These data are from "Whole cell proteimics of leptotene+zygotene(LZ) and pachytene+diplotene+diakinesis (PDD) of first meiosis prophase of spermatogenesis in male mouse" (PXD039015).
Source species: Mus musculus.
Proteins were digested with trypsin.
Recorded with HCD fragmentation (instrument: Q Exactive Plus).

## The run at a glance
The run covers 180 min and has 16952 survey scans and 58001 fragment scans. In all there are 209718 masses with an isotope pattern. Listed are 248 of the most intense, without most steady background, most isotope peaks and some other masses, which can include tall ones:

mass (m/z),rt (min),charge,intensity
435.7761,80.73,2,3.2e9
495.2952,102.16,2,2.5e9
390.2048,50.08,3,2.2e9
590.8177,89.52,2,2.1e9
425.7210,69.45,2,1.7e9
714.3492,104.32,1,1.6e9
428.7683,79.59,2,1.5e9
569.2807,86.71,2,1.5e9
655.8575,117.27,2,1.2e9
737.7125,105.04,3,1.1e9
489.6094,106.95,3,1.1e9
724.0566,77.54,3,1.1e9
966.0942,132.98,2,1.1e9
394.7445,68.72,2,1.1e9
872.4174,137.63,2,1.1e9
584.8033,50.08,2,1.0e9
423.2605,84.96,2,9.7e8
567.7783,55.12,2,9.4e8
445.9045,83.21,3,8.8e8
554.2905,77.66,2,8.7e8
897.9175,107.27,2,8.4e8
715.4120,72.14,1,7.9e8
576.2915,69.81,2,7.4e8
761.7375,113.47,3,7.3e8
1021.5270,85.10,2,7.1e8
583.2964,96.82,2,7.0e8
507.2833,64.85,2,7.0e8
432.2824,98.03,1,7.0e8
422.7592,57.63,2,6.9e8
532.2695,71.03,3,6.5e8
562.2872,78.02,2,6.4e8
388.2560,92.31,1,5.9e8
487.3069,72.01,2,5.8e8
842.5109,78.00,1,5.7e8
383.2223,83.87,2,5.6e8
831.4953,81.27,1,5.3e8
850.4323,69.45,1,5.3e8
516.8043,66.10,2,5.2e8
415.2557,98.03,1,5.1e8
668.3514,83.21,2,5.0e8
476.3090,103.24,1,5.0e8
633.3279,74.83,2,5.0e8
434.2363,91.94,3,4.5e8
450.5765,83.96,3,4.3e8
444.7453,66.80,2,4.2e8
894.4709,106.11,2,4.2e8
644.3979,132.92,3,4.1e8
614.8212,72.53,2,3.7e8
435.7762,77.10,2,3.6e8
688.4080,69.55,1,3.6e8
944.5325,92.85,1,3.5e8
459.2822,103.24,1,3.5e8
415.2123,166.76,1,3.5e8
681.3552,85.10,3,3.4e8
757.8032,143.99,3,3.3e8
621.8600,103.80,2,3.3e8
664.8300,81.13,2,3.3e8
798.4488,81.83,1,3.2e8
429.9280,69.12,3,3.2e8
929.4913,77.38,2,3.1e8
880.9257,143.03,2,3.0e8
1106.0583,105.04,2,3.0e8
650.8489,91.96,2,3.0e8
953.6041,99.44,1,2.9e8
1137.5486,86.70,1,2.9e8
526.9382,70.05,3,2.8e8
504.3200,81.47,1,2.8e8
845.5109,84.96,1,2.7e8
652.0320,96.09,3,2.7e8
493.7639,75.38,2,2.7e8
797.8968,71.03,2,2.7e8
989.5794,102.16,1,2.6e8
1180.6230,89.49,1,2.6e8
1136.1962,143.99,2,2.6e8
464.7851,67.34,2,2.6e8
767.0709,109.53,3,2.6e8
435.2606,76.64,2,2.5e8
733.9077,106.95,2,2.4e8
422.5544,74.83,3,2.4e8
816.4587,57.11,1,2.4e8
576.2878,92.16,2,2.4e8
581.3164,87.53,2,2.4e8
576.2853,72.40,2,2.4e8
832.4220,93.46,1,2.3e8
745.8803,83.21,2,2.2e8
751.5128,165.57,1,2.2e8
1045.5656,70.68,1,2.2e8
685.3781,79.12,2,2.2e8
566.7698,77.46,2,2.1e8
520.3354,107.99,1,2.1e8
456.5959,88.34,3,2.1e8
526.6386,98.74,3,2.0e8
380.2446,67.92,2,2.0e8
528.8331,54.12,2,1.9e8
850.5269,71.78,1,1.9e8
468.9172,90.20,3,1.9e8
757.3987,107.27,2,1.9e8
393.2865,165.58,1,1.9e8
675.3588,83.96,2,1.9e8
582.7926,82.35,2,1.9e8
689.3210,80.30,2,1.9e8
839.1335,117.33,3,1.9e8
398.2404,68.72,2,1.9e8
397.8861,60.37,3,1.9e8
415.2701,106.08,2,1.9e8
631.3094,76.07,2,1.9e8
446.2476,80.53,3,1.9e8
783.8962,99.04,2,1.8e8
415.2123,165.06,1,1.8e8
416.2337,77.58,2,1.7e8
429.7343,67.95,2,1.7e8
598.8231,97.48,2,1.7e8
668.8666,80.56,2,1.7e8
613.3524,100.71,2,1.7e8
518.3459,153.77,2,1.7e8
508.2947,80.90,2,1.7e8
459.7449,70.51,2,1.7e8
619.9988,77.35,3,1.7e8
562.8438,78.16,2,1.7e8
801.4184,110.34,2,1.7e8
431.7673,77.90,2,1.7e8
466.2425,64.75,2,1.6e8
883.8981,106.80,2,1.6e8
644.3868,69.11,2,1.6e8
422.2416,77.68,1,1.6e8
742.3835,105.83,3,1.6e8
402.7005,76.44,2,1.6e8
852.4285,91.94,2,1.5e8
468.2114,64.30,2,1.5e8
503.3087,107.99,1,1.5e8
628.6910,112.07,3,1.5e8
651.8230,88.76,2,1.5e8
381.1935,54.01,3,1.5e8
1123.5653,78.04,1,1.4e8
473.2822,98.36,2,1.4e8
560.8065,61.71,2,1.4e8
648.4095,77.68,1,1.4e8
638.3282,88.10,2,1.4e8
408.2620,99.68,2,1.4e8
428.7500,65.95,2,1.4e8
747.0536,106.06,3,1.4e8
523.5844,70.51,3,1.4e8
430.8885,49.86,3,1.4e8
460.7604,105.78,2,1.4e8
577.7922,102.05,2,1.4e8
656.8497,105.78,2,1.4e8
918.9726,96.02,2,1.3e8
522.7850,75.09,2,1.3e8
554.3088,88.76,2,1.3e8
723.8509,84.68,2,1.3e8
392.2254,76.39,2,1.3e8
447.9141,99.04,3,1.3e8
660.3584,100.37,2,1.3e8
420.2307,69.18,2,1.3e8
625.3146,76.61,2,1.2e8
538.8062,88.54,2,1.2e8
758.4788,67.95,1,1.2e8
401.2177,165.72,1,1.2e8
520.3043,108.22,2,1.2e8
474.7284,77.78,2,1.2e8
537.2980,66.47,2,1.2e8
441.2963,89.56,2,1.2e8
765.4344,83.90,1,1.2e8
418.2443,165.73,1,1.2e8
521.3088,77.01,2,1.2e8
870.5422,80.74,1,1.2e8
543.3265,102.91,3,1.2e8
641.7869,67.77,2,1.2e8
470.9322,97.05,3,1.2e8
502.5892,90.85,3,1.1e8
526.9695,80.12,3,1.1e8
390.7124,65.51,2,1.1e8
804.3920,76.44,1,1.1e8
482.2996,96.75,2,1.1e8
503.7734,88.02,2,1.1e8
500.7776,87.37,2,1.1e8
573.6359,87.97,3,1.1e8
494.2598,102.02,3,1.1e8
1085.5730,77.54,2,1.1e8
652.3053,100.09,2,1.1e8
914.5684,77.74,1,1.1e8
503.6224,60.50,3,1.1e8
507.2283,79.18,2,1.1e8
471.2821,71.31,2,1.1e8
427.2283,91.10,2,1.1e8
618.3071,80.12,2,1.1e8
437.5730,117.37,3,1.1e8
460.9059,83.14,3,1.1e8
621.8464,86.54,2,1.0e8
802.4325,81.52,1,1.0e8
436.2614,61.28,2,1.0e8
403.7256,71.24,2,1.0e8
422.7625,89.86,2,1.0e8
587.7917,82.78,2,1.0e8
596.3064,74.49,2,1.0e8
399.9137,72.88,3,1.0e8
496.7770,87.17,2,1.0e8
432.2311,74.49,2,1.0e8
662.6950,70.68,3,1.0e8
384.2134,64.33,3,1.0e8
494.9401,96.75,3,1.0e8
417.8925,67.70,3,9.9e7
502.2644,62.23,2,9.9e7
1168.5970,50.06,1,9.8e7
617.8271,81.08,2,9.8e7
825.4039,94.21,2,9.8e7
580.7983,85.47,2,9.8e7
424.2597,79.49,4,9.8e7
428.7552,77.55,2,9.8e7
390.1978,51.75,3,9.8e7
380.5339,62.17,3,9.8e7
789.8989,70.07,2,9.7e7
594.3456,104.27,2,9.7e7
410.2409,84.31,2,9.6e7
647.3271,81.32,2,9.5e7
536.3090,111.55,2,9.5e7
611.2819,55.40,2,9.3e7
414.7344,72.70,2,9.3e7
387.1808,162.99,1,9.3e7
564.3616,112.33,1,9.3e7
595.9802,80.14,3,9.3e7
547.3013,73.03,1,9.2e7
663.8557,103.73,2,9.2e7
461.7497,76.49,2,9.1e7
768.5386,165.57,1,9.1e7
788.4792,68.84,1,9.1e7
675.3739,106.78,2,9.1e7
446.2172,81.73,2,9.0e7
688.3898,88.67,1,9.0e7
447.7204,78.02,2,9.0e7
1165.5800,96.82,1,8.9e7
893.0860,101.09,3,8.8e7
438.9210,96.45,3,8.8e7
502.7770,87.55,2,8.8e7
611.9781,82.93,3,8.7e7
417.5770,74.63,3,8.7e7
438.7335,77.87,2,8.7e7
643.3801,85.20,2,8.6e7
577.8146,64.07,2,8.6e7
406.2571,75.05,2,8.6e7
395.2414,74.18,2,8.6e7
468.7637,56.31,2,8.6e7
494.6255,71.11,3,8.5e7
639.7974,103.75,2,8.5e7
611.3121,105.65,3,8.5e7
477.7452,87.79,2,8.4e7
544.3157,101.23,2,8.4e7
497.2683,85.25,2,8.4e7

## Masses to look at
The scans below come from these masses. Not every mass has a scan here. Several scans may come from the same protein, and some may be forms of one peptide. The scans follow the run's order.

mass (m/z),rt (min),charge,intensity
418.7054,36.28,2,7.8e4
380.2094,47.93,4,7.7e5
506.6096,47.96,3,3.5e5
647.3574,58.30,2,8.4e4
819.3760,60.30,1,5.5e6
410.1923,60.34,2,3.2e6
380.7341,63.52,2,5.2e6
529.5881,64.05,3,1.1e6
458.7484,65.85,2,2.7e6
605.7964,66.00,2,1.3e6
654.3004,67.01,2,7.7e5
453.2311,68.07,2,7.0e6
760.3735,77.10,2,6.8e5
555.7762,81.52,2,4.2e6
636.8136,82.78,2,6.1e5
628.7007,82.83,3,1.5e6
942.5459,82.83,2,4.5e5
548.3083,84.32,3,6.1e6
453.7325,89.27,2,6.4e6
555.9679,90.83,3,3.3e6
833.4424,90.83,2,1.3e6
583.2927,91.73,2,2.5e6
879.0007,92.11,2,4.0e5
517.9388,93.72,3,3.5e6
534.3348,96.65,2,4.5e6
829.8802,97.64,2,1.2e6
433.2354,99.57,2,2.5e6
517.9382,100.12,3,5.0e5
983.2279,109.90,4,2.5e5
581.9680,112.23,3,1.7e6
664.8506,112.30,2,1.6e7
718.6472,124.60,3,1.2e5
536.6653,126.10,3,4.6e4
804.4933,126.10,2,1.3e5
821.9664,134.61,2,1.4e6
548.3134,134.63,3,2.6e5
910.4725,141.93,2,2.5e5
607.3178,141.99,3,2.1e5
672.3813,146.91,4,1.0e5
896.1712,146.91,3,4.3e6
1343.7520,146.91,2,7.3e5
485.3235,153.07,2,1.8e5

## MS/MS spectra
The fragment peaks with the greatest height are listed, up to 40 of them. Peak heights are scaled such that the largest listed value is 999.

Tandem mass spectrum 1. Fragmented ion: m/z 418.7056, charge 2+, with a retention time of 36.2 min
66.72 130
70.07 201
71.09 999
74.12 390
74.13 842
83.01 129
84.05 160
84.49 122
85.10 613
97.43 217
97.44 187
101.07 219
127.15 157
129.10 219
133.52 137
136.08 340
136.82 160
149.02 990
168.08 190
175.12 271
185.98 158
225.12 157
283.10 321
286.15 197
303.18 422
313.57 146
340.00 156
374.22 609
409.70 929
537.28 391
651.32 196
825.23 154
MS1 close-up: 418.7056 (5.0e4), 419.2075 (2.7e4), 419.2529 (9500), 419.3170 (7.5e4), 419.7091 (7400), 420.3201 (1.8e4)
Interpretation: QGNYAQR (high)
From: Histone H2A (H2ac1, Q8CGP4)
Annotation:
84.05 → immonium Q-NH3
101.07 → a1
136.08 → immonium Y
168.08 → b2-H2O
175.12 → y1
283.10 → b3-NH3
286.15 → y2-NH3
303.18 → y2
374.22 → y3
409.70 → precursor-H2O++
537.28 → y4
651.32 → y5

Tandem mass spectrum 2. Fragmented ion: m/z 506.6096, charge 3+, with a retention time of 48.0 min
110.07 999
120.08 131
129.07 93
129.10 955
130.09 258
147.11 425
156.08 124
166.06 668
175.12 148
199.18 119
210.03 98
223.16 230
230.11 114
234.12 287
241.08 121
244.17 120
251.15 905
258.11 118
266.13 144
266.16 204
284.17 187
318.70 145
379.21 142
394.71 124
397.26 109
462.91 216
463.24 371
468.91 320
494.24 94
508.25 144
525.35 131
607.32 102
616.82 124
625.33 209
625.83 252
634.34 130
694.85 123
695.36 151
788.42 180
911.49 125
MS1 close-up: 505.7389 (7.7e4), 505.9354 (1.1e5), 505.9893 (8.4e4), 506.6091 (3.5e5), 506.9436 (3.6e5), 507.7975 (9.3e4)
Interpretation: IHQEVEEQKLHK (high)
From: IQ calmodulin-binding motif-containing protein 1 (Iqcb1, Q8BP00)
Annotation:
110.07 → immonium H
129.10 → y1-H2O
130.09 → y1-NH3
147.11 → y1
223.16 → a2
230.11 → int(QE-CO)
251.15 → b2
258.11 → int(QE)
266.13 → int(HQ)
266.16 → y2-H2O
284.17 → y2
318.70 → y5-NH3++
379.21 → b3
397.26 → y3
468.91 → y11+++
494.24 → int(HQEV)
508.25 → b4
525.35 → y4
607.32 → b5
625.33 → y10-H2O++
625.83 → y10-NH3++
634.34 → y10++
911.49 → y7

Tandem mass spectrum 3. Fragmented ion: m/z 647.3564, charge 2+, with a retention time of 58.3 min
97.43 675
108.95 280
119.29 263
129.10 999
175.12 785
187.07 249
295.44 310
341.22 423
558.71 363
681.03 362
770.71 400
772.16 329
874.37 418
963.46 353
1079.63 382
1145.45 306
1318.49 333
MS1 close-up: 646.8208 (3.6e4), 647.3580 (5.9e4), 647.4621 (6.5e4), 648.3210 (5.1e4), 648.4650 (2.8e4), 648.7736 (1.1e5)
Interpretation: unidentified

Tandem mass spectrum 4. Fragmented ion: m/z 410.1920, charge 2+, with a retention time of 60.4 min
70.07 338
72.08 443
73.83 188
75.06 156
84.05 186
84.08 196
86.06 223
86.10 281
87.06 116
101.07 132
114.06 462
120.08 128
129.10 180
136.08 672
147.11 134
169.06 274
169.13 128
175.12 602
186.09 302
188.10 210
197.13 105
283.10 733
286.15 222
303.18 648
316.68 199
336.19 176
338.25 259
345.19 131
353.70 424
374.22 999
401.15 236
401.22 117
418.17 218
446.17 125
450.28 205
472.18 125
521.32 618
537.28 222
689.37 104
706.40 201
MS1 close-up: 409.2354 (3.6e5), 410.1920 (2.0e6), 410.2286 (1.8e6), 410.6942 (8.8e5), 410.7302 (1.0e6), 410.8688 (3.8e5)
Relative to scan 1, the neutral mass is about 17.03 Da lighter. Shared peaks include scan 1's y1, y2, y3 and y4.
Interpretation: (-17.03)-QGNYAQR (high)
From: Histone H2A (H2ac1, Q8CGP4)
Annotation:
84.05 → a1
87.06 → immonium N
101.07 → immonium Q
136.08 → immonium Y
169.06 → b2
175.12 → y1
283.10 → b3
286.15 → y2-NH3
303.18 → y2
374.22 → y3
418.17 → a4
446.17 → b4
537.28 → y4

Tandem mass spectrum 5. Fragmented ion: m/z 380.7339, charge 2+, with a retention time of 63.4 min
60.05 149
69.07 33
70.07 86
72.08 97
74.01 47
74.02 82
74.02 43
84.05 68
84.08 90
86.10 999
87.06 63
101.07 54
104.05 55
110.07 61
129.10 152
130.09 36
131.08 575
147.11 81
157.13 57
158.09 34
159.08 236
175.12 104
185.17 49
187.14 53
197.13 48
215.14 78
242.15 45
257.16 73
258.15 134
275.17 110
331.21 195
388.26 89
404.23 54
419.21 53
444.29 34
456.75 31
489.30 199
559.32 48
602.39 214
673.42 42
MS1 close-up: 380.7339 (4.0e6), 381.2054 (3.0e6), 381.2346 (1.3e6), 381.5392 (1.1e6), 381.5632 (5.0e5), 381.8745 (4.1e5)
Interpretation: SALTIQK (high)
From: IQ calmodulin-binding motif-containing protein 1 (Iqcb1, Q8BP00)
Annotation:
60.05 → a1
84.05 → immonium Q-NH3
84.08 → immonium K-NH3
86.10 → immonium L/I
101.07 → immonium Q
129.10 → y1-H2O
130.09 → y1-NH3
131.08 → a2
147.11 → y1
159.08 → b2
187.14 → int(LT-CO)
197.13 → int(LT-H2O)
215.14 → int(LT)
242.15 → int(IQ)
257.16 → y2-H2O
258.15 → y2-NH3
275.17 → y2
388.26 → y3
489.30 → y4
602.39 → y5
673.42 → y6

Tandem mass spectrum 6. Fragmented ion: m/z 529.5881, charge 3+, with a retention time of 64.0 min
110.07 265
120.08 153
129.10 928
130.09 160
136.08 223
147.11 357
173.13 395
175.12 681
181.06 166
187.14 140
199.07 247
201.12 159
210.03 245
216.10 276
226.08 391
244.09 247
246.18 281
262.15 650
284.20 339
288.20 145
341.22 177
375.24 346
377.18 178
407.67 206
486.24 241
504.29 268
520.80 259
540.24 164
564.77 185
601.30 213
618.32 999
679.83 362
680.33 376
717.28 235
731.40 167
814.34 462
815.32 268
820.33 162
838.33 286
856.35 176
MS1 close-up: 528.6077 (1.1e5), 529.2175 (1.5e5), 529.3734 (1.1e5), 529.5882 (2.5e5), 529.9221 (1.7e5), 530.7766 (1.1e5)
Interpretation: AQEHDSSTLNESIR (fairly high)
From: Protein YIPF6 (Yipf6, Q8BR70)
Annotation:
110.07 → immonium H
175.12 → y1
288.20 → y2
375.24 → y3
504.29 → y4
601.30 → y5-NH3
618.32 → y5
731.40 → y6
838.33 → b8-H2O
856.35 → b8

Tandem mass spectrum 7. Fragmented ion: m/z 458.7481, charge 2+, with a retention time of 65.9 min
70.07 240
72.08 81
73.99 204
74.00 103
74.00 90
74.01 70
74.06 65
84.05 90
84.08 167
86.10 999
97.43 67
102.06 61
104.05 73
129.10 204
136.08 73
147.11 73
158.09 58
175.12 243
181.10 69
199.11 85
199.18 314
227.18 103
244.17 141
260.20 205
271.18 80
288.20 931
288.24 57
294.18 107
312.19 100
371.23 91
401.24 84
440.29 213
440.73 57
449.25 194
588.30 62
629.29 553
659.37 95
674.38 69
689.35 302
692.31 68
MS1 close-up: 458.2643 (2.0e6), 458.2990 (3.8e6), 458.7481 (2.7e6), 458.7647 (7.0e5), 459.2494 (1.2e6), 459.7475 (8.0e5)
Interpretation: QEKNELR (medium)
From: WD repeat-containing protein 47 (Wdr47, Q8CGF6), if the peptide is right
Annotation:
84.05 → immonium E-H2O
84.08 → immonium K-NH3
86.10 → immonium L/I
102.06 → immonium E
158.09 → y1-NH3
175.12 → y1
271.18 → y2-NH3
288.20 → y2
629.29 → b5
659.37 → y5

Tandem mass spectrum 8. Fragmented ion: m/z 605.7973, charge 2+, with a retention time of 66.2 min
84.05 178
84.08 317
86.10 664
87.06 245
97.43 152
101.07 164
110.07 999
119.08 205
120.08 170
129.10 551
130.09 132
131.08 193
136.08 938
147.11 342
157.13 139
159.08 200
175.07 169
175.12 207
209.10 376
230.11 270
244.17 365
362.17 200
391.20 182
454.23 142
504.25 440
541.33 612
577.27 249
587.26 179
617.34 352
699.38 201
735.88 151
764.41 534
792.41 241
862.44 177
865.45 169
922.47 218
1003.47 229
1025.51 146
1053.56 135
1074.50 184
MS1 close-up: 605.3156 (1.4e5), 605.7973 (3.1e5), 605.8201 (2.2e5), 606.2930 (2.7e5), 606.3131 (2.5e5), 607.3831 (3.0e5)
Interpretation: SSNGTFINSQR (high)
From: Sarcolemmal membrane-associated protein (Slmap, Q3URD3)
Annotation:
84.05 → immonium Q-NH3
86.10 → immonium L/I
87.06 → immonium N
101.07 → immonium Q
120.08 → immonium F
175.07 → b2
175.12 → y1
504.25 → y4
617.34 → y5
764.41 → y6
865.45 → y7
922.47 → y8

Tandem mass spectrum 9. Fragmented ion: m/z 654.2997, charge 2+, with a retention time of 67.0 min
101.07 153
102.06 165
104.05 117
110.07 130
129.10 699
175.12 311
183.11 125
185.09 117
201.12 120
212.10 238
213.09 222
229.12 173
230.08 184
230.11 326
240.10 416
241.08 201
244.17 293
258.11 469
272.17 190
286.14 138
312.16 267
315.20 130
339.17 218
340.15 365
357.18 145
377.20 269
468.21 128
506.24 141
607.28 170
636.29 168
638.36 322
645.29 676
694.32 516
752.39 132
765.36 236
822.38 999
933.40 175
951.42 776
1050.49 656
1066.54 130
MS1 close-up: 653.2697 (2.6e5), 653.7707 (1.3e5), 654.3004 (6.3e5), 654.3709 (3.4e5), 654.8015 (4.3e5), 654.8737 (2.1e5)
Interpretation: QEVEGASTEAMR (high)
From: Integrator complex subunit 1 (Ints1, Q6P4S8)
Annotation:
101.07 → a1
102.06 → immonium E
104.05 → immonium M
175.12 → y1
201.12 → int(EV-CO)
229.12 → int(EV)
230.11 → a2
240.10 → b2-H2O
241.08 → b2-NH3
258.11 → b2
286.14 → int(VEG)
339.17 → b3-H2O
340.15 → b3-NH3
357.18 → b3
377.20 → y3
468.21 → b4-H2O
506.24 → y4
607.28 → y5
645.29 → precursor-H2O++
694.32 → y6
765.36 → y7
822.38 → y8
933.40 → y9-H2O
951.42 → y9
1050.49 → y10

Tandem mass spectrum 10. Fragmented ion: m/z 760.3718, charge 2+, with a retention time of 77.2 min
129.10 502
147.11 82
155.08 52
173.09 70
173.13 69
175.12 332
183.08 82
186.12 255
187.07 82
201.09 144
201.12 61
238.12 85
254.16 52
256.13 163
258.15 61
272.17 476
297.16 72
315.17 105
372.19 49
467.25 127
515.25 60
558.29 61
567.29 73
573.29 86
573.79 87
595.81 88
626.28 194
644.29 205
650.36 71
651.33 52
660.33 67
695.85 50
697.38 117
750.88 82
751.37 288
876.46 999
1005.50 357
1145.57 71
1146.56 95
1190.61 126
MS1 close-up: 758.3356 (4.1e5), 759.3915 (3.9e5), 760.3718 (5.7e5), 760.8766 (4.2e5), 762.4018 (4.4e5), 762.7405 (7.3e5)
Interpretation: EAEGKEPEQFLSR (fairly high)
From: IQ calmodulin-binding motif-containing protein 1 (Iqcb1, Q8BP00)
Annotation:
173.09 → a2
173.13 → int(LS-CO)
175.12 → y1
183.08 → b2-H2O
186.12 → int(GK)
187.07 → int(EG)
201.09 → b2
201.12 → int(LS)
258.15 → int(KE)
297.16 → int(EGK-H2O)
315.17 → int(EGK)
515.25 → b5
558.29 → y9-H2O++
567.29 → y9++
595.81 → y10++
626.28 → b6-H2O
644.29 → b6
650.36 → y5
651.33 → y11-H2O++
660.33 → y11++
695.85 → y12++
751.37 → precursor-H2O++
876.46 → y7
1005.50 → y8
1190.61 → y10

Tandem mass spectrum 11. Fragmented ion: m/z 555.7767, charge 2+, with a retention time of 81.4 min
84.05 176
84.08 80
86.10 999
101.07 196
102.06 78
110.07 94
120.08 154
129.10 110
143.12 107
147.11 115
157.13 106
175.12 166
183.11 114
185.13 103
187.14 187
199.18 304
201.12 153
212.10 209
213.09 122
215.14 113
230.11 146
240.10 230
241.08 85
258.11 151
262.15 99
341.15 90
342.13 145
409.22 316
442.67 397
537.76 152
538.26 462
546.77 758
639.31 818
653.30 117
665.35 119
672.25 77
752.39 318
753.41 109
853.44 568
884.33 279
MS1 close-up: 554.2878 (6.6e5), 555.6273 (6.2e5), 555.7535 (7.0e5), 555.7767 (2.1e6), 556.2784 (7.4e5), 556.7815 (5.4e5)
Interpretation: QETLTEFSR (high)
From: IQ calmodulin-binding motif-containing protein 1 (Iqcb1, Q8BP00)
Annotation:
84.05 → immonium E-H2O
86.10 → immonium L/I
101.07 → a1
102.06 → immonium E
120.08 → immonium F
175.12 → y1
187.14 → int(TL-CO)
215.14 → int(TL)
230.11 → a2
240.10 → b2-H2O
241.08 → b2-NH3
258.11 → b2
262.15 → y2
341.15 → b3-H2O
342.13 → b3-NH3
409.22 → y3
538.26 → y4
546.77 → precursor-H2O++
639.31 → y5
752.39 → y6
853.44 → y7

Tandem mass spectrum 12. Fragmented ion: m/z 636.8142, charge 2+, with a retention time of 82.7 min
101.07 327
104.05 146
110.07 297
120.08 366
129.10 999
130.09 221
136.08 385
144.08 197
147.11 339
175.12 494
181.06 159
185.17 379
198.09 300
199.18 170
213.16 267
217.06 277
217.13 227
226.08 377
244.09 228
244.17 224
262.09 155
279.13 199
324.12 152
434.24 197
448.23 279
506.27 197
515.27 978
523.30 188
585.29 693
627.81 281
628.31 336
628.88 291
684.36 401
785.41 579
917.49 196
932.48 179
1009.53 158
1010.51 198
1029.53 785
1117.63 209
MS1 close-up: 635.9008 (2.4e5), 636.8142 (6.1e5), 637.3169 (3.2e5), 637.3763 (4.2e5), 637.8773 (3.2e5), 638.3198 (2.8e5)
Interpretation: QDPFTVHMAAR (high)
From: V-type proton ATPase subunit H (Atp6v1h, Q8BVE3)
Annotation:
101.07 → a1
104.05 → immonium M
110.07 → immonium H
120.08 → immonium F
175.12 → y1
226.08 → b2-H2O
244.09 → b2
324.12 → b3-NH3
448.23 → y4
506.27 → y9-H2O++
515.27 → y9++
585.29 → y5
627.81 → precursor-H2O++
628.31 → precursor-NH3++
684.36 → y6
785.41 → y7
932.48 → y8
1029.53 → y9

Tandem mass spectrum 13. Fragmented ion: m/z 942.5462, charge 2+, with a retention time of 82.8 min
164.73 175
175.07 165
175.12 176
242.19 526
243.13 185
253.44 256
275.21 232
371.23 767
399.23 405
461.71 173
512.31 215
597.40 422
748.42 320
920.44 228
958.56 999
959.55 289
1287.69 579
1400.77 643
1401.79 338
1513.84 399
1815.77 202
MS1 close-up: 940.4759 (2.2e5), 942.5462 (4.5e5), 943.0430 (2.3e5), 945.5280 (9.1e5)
Interpretation: LKEIINNTPLGSSELKK (fairly high)
From: IQ calmodulin-binding motif-containing protein 1 (Iqcb1, Q8BP00)
Annotation:
175.07 → int(SS)
242.19 → b2
275.21 → y2
371.23 → b3
597.40 → b5
748.42 → y7
958.56 → y9
1287.69 → y12
1400.77 → y13

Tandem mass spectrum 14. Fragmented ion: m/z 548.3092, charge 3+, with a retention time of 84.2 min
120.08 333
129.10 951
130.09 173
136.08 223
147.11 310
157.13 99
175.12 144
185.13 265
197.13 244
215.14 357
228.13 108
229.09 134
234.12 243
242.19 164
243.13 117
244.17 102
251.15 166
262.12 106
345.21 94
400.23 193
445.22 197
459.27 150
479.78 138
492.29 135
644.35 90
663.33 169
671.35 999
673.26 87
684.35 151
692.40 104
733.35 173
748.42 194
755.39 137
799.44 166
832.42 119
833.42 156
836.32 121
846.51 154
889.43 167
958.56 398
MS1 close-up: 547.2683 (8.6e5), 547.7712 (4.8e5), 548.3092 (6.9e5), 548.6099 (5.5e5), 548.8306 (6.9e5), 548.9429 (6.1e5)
Interpretation: EIINNTPLGSSELKK (fairly high)
From: IQ calmodulin-binding motif-containing protein 1 (Iqcb1, Q8BP00)
Annotation:
129.10 → y1-H2O
130.09 → y1-NH3
147.11 → y1
215.14 → a2
243.13 → b2
479.78 → y9++
644.35 → y12++
748.42 → y7
958.56 → y9
Probable co-eluting peptide: ASQLHFAPEDSLNSK, 3+, precursor 548.61. Ions: y6 663.33, b6 684.35, b7 755.39, y8 889.43

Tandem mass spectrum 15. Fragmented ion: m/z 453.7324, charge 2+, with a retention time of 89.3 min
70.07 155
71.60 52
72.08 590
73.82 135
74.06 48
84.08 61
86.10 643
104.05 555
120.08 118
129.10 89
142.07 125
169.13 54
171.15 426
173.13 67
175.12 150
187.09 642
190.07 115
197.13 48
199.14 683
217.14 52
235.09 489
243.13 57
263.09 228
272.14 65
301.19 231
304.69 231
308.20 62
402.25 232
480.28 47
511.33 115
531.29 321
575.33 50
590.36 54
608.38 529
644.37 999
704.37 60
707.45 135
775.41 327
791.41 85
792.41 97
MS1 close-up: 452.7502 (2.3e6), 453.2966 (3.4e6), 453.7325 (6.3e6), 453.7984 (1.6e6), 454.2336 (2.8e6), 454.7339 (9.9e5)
Interpretation: MMLELNR (high)
From: IQ calmodulin-binding motif-containing protein 1 (Iqcb1, Q8BP00)
Annotation:
86.10 → immonium L/I
104.05 → immonium M
175.12 → y1
235.09 → a2
243.13 → int(LE)
263.09 → b2
272.14 → y2-NH3
402.25 → y3
531.29 → y4
644.37 → y5
775.41 → y6
Probable co-eluting peptide: VVVPPLPGK, 2+, precursor 453.30. Ions: b2 199.14, y3 301.19, y5 511.33, y6 608.38, y7 707.45

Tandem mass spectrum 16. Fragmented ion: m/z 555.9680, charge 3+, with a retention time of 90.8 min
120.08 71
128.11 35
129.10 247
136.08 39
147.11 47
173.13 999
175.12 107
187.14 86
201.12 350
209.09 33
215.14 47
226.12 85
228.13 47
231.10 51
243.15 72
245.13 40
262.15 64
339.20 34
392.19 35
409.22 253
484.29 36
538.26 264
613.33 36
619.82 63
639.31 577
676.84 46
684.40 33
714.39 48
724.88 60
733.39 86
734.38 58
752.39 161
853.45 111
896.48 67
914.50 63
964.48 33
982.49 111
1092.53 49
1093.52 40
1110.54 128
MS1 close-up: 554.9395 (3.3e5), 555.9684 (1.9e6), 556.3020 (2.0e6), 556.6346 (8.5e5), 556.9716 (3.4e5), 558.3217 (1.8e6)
Compared with scan 11, this peptide measures about 555.34 Da heavier. Shared peaks include that scan's y1, y2, y3, y4, y5, y6 and y7.
Interpretation: SLLNKQETLTEFSR (high)
From: IQ calmodulin-binding motif-containing protein 1 (Iqcb1, Q8BP00)
Annotation:
120.08 → immonium F
173.13 → a2
175.12 → y1
187.14 → int(TL-CO)
201.12 → b2
215.14 → int(TL)
228.13 → int(LN)
231.10 → int(ET)
243.15 → int(NK)
245.13 → y2-NH3
262.15 → y2
392.19 → y3-NH3
409.22 → y3
484.29 → int(LNKQ)
538.26 → y4
619.82 → y10++
639.31 → y5
676.84 → y11++
684.40 → b6
724.88 → y12-NH3++
733.39 → y12++
734.38 → y6-H2O
752.39 → y6
853.45 → y7
896.48 → b8-H2O
914.50 → b8
964.48 → y8-H2O
982.49 → y8
1092.53 → y9-H2O
1093.52 → y9-NH3
1110.54 → y9

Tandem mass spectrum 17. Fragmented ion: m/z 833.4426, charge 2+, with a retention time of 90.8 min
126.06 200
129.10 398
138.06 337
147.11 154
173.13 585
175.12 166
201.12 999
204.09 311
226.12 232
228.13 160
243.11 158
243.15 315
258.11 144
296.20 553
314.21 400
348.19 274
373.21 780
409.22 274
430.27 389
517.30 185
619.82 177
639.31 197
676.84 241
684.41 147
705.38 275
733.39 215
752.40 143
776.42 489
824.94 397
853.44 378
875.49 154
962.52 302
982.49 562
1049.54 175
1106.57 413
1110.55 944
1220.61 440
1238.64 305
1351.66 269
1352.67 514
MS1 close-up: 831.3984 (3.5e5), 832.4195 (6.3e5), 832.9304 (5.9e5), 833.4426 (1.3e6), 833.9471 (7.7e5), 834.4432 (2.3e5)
The same neutral mass as scan 16, at another charge and at about the same time. Recurring here: that scan's y5, y6, y7, y8, y9, y10++, y11++ and y12++.
Interpretation: SLLNKQETLTEFSR (fairly high)
From: IQ calmodulin-binding motif-containing protein 1 (Iqcb1, Q8BP00)
Annotation:
173.13 → a2
175.12 → y1
201.12 → b2
228.13 → int(LN)
243.15 → int(NK)
258.11 → int(QE)
296.20 → b3-H2O
314.21 → b3
409.22 → y3
619.82 → y10++
639.31 → y5
676.84 → y11++
684.41 → b6
733.39 → y12++
752.40 → y6
824.94 → precursor-NH3++
853.44 → y7
982.49 → y8
1110.55 → y9
1238.64 → y10
1352.67 → y11

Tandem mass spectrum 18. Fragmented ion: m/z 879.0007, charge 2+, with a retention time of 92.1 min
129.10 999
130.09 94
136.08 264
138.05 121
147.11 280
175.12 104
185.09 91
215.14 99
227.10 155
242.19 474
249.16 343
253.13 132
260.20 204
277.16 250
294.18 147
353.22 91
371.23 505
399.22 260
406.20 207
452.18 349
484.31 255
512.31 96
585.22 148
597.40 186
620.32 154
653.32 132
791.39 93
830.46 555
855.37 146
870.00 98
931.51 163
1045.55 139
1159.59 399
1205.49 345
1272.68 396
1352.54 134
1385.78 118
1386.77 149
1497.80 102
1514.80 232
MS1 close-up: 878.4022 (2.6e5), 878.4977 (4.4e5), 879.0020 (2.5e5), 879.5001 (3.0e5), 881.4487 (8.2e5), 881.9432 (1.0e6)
Interpretation: LKEIINNTPLGSSELK picked at isotope +1 (high)
From: IQ calmodulin-binding motif-containing protein 1 (Iqcb1, Q8BP00)
Annotation:
129.10 → y1-H2O
130.09 → y1-NH3
147.11 → y1
242.19 → b2
260.20 → y2
353.22 → b3-H2O
371.23 → b3
484.31 → b4
597.40 → b5
620.32 → y6
830.46 → y8
870.00 → precursor-NH3++
931.51 → y9
1045.55 → y10
1159.59 → y11
1272.68 → y12
1385.78 → y13
1386.77 → y13 iso1
1497.80 → y14-NH3
1514.80 → y14

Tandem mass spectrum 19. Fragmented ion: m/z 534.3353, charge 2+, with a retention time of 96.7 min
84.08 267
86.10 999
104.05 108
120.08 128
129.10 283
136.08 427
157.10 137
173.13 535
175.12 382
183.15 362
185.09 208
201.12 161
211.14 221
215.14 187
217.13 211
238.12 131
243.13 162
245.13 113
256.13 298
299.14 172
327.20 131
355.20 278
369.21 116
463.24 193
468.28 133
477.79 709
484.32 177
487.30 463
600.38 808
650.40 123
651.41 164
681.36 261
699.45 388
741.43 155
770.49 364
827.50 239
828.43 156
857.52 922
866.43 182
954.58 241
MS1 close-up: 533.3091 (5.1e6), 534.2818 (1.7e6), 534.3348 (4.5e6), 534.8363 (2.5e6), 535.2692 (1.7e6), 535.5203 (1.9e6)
Interpretation: LPSAVIALQR (high)
From: IQ calmodulin-binding motif-containing protein 1 (Iqcb1, Q8BP00)
Annotation:
86.10 → immonium L/I
157.10 → int(PS-CO)
175.12 → y1
183.15 → a2
185.09 → int(PS)
211.14 → b2
238.12 → int(PSA-H2O)
256.13 → int(PSA)
355.20 → int(PSAV)
369.21 → b4
468.28 → b5
477.79 → y9++
487.30 → y4
600.38 → y5
699.45 → y6
770.49 → y7
857.52 → y8
954.58 → y9

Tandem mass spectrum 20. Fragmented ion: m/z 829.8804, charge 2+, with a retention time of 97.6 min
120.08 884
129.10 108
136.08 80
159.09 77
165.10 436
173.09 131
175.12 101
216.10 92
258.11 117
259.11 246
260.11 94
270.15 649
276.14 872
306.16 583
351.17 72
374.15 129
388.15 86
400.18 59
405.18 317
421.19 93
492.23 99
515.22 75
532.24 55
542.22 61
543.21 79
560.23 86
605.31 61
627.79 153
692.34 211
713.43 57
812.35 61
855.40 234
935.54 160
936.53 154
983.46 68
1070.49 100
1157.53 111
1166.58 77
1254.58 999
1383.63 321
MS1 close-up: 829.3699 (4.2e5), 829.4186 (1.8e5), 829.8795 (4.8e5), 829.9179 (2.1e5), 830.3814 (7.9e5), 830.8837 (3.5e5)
Interpretation: FQEPSSQYSLADMR (high)
From: Protein shortage in chiasmata 1 ortholog (Shoc1, A2ALV5)
Annotation:
120.08 → immonium F
136.08 → immonium Y
175.12 → y1
216.10 → int(SQ)
258.11 → int(QE)
259.11 → b2-NH3
276.14 → b2
306.16 → y2
388.15 → b3-NH3
400.18 → int(PSSQ)
405.18 → b3
421.19 → y3
492.23 → y4
605.31 → y5
627.79 → y11++
692.34 → y6
855.40 → y7
983.46 → y8
1070.49 → y9
1157.53 → y10
1254.58 → y11
1383.63 → y12

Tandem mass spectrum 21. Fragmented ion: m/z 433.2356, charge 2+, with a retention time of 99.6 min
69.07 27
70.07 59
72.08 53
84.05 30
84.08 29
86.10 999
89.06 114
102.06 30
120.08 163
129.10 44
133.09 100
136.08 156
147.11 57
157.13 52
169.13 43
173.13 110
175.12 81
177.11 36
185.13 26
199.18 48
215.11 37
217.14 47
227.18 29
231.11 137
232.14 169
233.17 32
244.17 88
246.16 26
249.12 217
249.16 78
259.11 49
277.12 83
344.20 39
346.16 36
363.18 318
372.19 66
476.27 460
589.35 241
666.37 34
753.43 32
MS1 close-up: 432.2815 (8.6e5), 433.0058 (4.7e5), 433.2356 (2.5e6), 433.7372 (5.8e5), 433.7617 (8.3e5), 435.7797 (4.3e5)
Interpretation: EFILMGR (high)
From: Mitochondrial-processing peptidase subunit alpha (Pmpca, Q9DC61)
Annotation:
84.05 → immonium E-H2O
86.10 → immonium L/I
102.06 → a1
120.08 → immonium F
175.12 → y1
199.18 → int(IL-CO)
215.11 → y2-NH3
227.18 → int(IL)
232.14 → y2
249.12 → a2
259.11 → b2-H2O
277.12 → b2
346.16 → y3-NH3
363.18 → y3
372.19 → b3-H2O
476.27 → y4
589.35 → y5

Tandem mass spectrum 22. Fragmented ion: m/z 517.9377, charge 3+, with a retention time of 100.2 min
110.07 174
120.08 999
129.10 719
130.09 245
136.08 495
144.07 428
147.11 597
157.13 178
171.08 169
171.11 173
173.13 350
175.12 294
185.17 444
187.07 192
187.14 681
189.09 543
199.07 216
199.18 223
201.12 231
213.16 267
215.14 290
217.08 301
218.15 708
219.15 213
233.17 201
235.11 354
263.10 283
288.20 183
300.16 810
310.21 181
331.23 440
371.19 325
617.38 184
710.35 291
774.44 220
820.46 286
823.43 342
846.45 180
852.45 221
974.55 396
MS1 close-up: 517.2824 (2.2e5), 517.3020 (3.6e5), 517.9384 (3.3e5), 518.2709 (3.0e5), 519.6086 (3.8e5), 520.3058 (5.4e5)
Interpretation: DTDFVSLQEELKK (fairly high)
From: Sarcolemmal membrane-associated protein (Slmap, Q3URD3)
Annotation:
120.08 → immonium F
129.10 → y1-H2O
130.09 → y1-NH3
147.11 → y1
189.09 → a2
199.07 → b2-H2O
217.08 → b2
371.19 → int(LQE)
774.44 → y6
974.55 → y8

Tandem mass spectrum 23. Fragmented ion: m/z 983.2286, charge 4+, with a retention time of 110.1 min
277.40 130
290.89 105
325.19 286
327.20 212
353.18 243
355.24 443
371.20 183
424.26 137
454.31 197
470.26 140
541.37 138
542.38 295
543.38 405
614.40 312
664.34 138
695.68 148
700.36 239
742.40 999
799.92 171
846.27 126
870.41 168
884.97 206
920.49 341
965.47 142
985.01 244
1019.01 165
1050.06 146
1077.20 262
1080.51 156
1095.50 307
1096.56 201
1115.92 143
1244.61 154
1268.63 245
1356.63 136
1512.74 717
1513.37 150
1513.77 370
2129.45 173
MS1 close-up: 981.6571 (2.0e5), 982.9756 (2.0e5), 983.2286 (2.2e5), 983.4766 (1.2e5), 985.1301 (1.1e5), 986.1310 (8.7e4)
Interpretation: EAGIVTEPLGEMVDSSGASEEAAVDPGSVREEDIPTKR picked at isotope +2 (fairly high)
From: Histone-lysine N-methyltransferase NSD2 (Nsd2, Q8BVE8)
Annotation:
327.20 → int(PTK)
353.18 → b4-H2O
371.20 → b4
470.26 → b5
614.40 → y5
700.36 → b7
742.40 → y13++
799.92 → y14++
884.97 → y16++
920.49 → y17++
985.01 → y18++
1096.56 → b11

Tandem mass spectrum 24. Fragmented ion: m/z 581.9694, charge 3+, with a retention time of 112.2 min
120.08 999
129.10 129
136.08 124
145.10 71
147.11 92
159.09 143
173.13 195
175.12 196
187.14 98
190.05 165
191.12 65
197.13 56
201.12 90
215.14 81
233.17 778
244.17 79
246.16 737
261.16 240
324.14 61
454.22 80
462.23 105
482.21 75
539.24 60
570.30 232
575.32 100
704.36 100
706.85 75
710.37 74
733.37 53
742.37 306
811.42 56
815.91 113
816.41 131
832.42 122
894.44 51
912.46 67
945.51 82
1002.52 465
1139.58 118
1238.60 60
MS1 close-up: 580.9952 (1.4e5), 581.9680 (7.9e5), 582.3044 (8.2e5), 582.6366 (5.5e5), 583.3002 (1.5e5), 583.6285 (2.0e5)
Interpretation: LFASWHGLQELTDAR (high)
From: IQ calmodulin-binding motif-containing protein 1 (Iqcb1, Q8BP00)
Annotation:
120.08 → immonium F
159.09 → immonium W
175.12 → y1
187.14 → int(LT-CO)
197.13 → int(LT-H2O)
215.14 → int(LT)
233.17 → a2
246.16 → y2
261.16 → b2
324.14 → int(WH)
462.23 → y4
482.21 → int(ASWH)
570.30 → y10++
575.32 → y5
704.36 → y6
706.85 → y12++
733.37 → y13-H2O++
742.37 → b6
815.91 → y14++
816.41 → y14++ iso1
832.42 → y7
945.51 → y8
1002.52 → y9
1139.58 → y10

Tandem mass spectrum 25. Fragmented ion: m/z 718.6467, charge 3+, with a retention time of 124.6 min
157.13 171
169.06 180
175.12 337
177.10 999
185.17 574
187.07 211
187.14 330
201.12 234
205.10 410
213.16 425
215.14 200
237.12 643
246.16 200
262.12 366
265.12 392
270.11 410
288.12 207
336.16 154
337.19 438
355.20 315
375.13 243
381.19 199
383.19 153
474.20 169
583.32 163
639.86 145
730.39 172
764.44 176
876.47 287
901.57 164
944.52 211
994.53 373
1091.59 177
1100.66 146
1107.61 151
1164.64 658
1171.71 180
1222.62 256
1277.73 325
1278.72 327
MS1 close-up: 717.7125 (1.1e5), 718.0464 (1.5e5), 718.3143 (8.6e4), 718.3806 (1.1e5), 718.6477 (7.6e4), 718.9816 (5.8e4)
Interpretation: no peptide assigned
Some peaks fit a peptide that may have been co-isolated: EGTIGDMAVLGITESFQVKR, 3+, precursor 717.71. Ions: y1 175.12, b2 187.07, b3 288.12, y6 764.44, y8 994.53, y9 1107.61, y10 1164.64, y11 1277.73

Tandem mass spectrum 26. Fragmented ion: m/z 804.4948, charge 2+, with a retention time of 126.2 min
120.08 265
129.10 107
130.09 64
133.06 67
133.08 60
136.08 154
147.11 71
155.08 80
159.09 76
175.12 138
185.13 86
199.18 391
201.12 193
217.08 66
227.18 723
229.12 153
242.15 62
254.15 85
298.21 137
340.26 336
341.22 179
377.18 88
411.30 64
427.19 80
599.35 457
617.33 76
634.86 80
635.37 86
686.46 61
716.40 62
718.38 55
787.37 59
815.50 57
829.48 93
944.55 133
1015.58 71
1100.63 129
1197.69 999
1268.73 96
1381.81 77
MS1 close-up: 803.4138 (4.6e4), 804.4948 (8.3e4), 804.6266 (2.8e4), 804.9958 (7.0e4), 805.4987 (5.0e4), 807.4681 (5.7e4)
Interpretation: LIIAPGVEETALIIR (high)
From: Protein shortage in chiasmata 1 ortholog (Shoc1, A2ALV5)
Annotation:
155.08 → int(PG)
175.12 → y1
185.13 → int(IA)
199.18 → a2
201.12 → int(VE-CO)
227.18 → b2
229.12 → int(VE)
254.15 → int(PGV)
298.21 → int(IIA)
340.26 → b3
411.30 → b4
599.35 → y11++
634.86 → y12++
635.37 → y12++ iso1
686.46 → y6
815.50 → y7
944.55 → y8
1100.63 → y10
1197.69 → y11
1268.73 → y12
1381.81 → y13

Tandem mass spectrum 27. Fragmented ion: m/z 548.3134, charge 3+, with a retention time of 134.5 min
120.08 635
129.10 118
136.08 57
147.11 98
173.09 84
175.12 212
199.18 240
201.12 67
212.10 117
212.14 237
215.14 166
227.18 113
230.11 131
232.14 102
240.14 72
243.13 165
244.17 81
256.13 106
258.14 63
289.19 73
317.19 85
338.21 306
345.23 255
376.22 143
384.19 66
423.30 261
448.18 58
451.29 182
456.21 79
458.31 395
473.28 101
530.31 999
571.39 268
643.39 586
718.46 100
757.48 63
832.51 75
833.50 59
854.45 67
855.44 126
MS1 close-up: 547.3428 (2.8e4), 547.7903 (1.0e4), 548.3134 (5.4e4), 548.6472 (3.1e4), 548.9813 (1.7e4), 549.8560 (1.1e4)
Interpretation: ELLPSAAENFLILGR (high)
From: IQ calmodulin-binding motif-containing protein 1 (Iqcb1, Q8BP00)
Annotation:
120.08 → immonium F
175.12 → y1
212.10 → int(SAA-H2O)
215.14 → a2
230.11 → int(SAA)
232.14 → y2
243.13 → b2
256.13 → int(PSA)
338.21 → b3-H2O
345.23 → y3
456.21 → int(PSAAE)
458.31 → y4
571.39 → y5
718.46 → y6
832.51 → y7

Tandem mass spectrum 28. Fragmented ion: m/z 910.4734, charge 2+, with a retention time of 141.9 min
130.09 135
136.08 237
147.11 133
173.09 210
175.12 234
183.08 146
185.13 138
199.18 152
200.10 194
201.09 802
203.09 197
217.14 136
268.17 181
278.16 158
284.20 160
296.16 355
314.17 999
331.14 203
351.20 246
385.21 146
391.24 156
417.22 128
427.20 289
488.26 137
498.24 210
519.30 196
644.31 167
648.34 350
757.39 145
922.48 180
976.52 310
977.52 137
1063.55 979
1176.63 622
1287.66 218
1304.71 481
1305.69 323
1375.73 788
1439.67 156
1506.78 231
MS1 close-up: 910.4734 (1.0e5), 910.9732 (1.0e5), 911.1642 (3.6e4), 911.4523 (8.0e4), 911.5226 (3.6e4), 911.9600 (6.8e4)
Interpretation: EALMAQISTNIEQLMK (high)
From: IQ calmodulin-binding motif-containing protein 1 (Iqcb1, Q8BP00)
Annotation:
130.09 → y1-NH3
147.11 → y1
173.09 → a2
183.08 → b2-H2O
185.13 → int(AL)
200.10 → int(AQ)
201.09 → b2
203.09 → int(MA)
278.16 → y2
296.16 → b3-H2O
314.17 → b3
331.14 → int(MAQ)
391.24 → y3
427.20 → b4-H2O
498.24 → b5-H2O
519.30 → y4
644.31 → b6
648.34 → y5
757.39 → b7
976.52 → y8
1063.55 → y9
1176.63 → y10
1287.66 → y11-NH3
1304.71 → y11
1375.73 → y12
1506.78 → y13

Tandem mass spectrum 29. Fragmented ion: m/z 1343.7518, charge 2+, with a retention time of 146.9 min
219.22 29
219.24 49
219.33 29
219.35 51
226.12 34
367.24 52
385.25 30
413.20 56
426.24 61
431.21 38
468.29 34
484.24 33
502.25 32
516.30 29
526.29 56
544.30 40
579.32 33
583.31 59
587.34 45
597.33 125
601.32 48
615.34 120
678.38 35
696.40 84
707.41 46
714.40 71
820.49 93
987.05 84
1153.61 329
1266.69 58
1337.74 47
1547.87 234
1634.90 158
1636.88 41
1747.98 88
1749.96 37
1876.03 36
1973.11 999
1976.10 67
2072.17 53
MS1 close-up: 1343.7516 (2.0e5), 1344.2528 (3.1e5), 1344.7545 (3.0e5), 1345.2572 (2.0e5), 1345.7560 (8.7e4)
Interpretation: ETSLLAVPGALSPLAIPNAAAAAAAAAAGR (fairly high)
From: Polypyrimidine tract-binding protein 2 (Ptbp2, Q91Z31)
Annotation:
226.12 → int(PGA)
385.25 → int(SLLA)
413.20 → b4-H2O
426.24 → int(PGALS)
431.21 → b4
516.30 → a5
526.29 → b5-H2O
544.30 → b5
587.34 → a6
597.33 → b6-H2O
615.34 → b6
696.40 → b7-H2O
714.40 → b7
987.05 → y23++
1153.61 → y14
1266.69 → y15
1337.74 → y16
1547.87 → y18
1634.90 → y19
1747.98 → y20
1876.03 → y22
1973.11 → y23
2072.17 → y24

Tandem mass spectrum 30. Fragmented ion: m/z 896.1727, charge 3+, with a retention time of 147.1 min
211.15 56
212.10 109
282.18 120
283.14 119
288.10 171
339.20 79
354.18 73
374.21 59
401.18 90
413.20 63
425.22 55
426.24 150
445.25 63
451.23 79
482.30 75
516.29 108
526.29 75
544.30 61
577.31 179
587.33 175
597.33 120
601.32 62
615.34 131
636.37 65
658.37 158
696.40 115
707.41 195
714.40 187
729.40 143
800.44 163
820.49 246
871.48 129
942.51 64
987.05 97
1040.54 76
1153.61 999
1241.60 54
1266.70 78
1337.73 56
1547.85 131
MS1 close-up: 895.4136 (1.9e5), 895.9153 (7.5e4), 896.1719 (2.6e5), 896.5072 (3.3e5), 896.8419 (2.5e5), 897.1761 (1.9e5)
The same neutral mass as scan 29, at another charge and at about the same time. Recurring here: scan 29's b5, b6, b7, y14, y15, y16, y18 and y23++.
Interpretation: ETSLLAVPGALSPLAIPNAAAAAAAAAAGR (high)
From: Polypyrimidine tract-binding protein 2 (Ptbp2, Q91Z31)
Annotation:
211.15 → int(PL)
212.10 → int(PN)
282.18 → int(PLA)
283.14 → int(PNA)
339.20 → int(PGAL)
354.18 → int(PNAA)
374.21 → y4
413.20 → b4-H2O
425.22 → int(PNAAA)
426.24 → int(PGALS)
445.25 → y5
516.29 → y6
526.29 → b5-H2O
544.30 → b5
577.31 → y14++
587.33 → y7
597.33 → b6-H2O
615.34 → b6
658.37 → y8
696.40 → b7-H2O
714.40 → b7
729.40 → y9
800.44 → y10
871.48 → y11
942.51 → y12
987.05 → y23++
1153.61 → y14
1266.70 → y15
1337.73 → y16
1547.85 → y18

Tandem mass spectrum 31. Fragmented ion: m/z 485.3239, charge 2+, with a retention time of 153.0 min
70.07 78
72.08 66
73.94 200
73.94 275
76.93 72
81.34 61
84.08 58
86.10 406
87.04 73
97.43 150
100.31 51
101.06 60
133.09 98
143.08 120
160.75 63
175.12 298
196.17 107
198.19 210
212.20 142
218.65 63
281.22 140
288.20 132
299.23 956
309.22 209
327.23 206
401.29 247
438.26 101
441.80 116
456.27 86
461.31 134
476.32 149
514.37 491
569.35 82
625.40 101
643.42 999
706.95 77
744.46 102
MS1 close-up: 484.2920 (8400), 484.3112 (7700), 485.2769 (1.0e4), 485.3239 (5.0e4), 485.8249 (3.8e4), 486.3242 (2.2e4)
Interpretation: VVKEILIR (fairly high)
From: Inositol 1,4,5-trisphosphate-gated calcium channel ITPR1 (Itpr1, P11881)
Annotation:
72.08 → immonium V
84.08 → immonium K-NH3
86.10 → immonium L/I
175.12 → y1
288.20 → y2
401.29 → y3
476.32 → precursor-H2O++
514.37 → y4
625.40 → y5-H2O
643.42 → y5

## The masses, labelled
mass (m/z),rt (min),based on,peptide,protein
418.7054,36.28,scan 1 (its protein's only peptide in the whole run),QGNYAQR,H2ac1 (rests on one peptide)
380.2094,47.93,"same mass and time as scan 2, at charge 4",IHQEVEEQKLHK,Iqcb1
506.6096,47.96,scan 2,IHQEVEEQKLHK,Iqcb1
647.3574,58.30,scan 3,not assigned,-
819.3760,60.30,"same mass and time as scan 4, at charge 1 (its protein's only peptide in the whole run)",(-17.03)-QGNYAQR,H2ac1 (rests on one peptide)
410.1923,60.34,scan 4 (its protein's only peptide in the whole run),(-17.03)-QGNYAQR,H2ac1 (rests on one peptide)
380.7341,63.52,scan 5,SALTIQK,Iqcb1
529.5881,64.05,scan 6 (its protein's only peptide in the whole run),AQEHDSSTLNESIR,Yipf6 (rests on one peptide)
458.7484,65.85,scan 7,QEKNELR (uncertain),"Wdr47, if the peptide is right"
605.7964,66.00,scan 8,SSNGTFINSQR,Slmap
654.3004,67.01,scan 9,QEVEGASTEAMR,Ints1
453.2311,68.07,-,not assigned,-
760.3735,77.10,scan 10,EAEGKEPEQFLSR,Iqcb1
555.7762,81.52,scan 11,QETLTEFSR,Iqcb1
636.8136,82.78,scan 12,QDPFTVHMAAR,Atp6v1h
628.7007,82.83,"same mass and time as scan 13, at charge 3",LKEIINNTPLGSSELKK,Iqcb1
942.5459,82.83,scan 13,LKEIINNTPLGSSELKK,Iqcb1
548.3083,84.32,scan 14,EIINNTPLGSSELKK,Iqcb1
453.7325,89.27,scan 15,MMLELNR,Iqcb1
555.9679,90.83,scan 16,SLLNKQETLTEFSR,Iqcb1
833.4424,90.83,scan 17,SLLNKQETLTEFSR,Iqcb1
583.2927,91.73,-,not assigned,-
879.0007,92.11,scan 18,LKEIINNTPLGSSELK picked at isotope +1,Iqcb1
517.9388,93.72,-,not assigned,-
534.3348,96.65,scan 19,LPSAVIALQR,Iqcb1
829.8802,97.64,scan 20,FQEPSSQYSLADMR,Shoc1
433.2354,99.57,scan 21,EFILMGR,Pmpca
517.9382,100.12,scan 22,DTDFVSLQEELKK,Slmap
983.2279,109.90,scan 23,EAGIVTEPLGEMVDSSGASEEAAVDPGSVREEDIPTKR picked at isotope +2,Nsd2
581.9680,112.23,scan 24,LFASWHGLQELTDAR,Iqcb1
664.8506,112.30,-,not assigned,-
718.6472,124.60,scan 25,not assigned,-
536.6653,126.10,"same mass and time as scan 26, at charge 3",LIIAPGVEETALIIR,Shoc1
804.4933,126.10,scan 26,LIIAPGVEETALIIR,Shoc1
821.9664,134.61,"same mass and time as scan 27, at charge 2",ELLPSAAENFLILGR,Iqcb1
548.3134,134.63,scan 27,ELLPSAAENFLILGR,Iqcb1
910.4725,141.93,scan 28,EALMAQISTNIEQLMK,Iqcb1
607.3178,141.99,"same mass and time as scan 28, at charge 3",EALMAQISTNIEQLMK,Iqcb1
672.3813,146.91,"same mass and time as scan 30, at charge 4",ETSLLAVPGALSPLAIPNAAAAAAAAAAGR,Ptbp2
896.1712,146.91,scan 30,ETSLLAVPGALSPLAIPNAAAAAAAAAAGR,Ptbp2
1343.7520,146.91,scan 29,ETSLLAVPGALSPLAIPNAAAAAAAAAAGR,Ptbp2
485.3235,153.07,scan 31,VVKEILIR,Itpr1

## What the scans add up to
- Scans 2, 5, 10, 11, 13, 14, 15, 16, 17, 18, 19, 24, 27 and 28: 13 peptides of IQ calmodulin-binding motif-containing protein 1 (Iqcb1, Q8BP00). These scans cover residues 32-48, 106-120, 259-272, 285-296, 317-326, 335-341, 390-396, 440-454, 508-523 and 529-541 of its 598 residues.
- Scans 8 and 22: 2 peptides of Sarcolemmal membrane-associated protein (Slmap, Q3URD3). These scans cover residues 74-84 and 616-628 of its 845 residues.
- Scans 20 and 26: 2 peptides of Protein shortage in chiasmata 1 ortholog (Shoc1, A2ALV5). These scans cover residues 382-395 and 1054-1068 of its 1481 residues.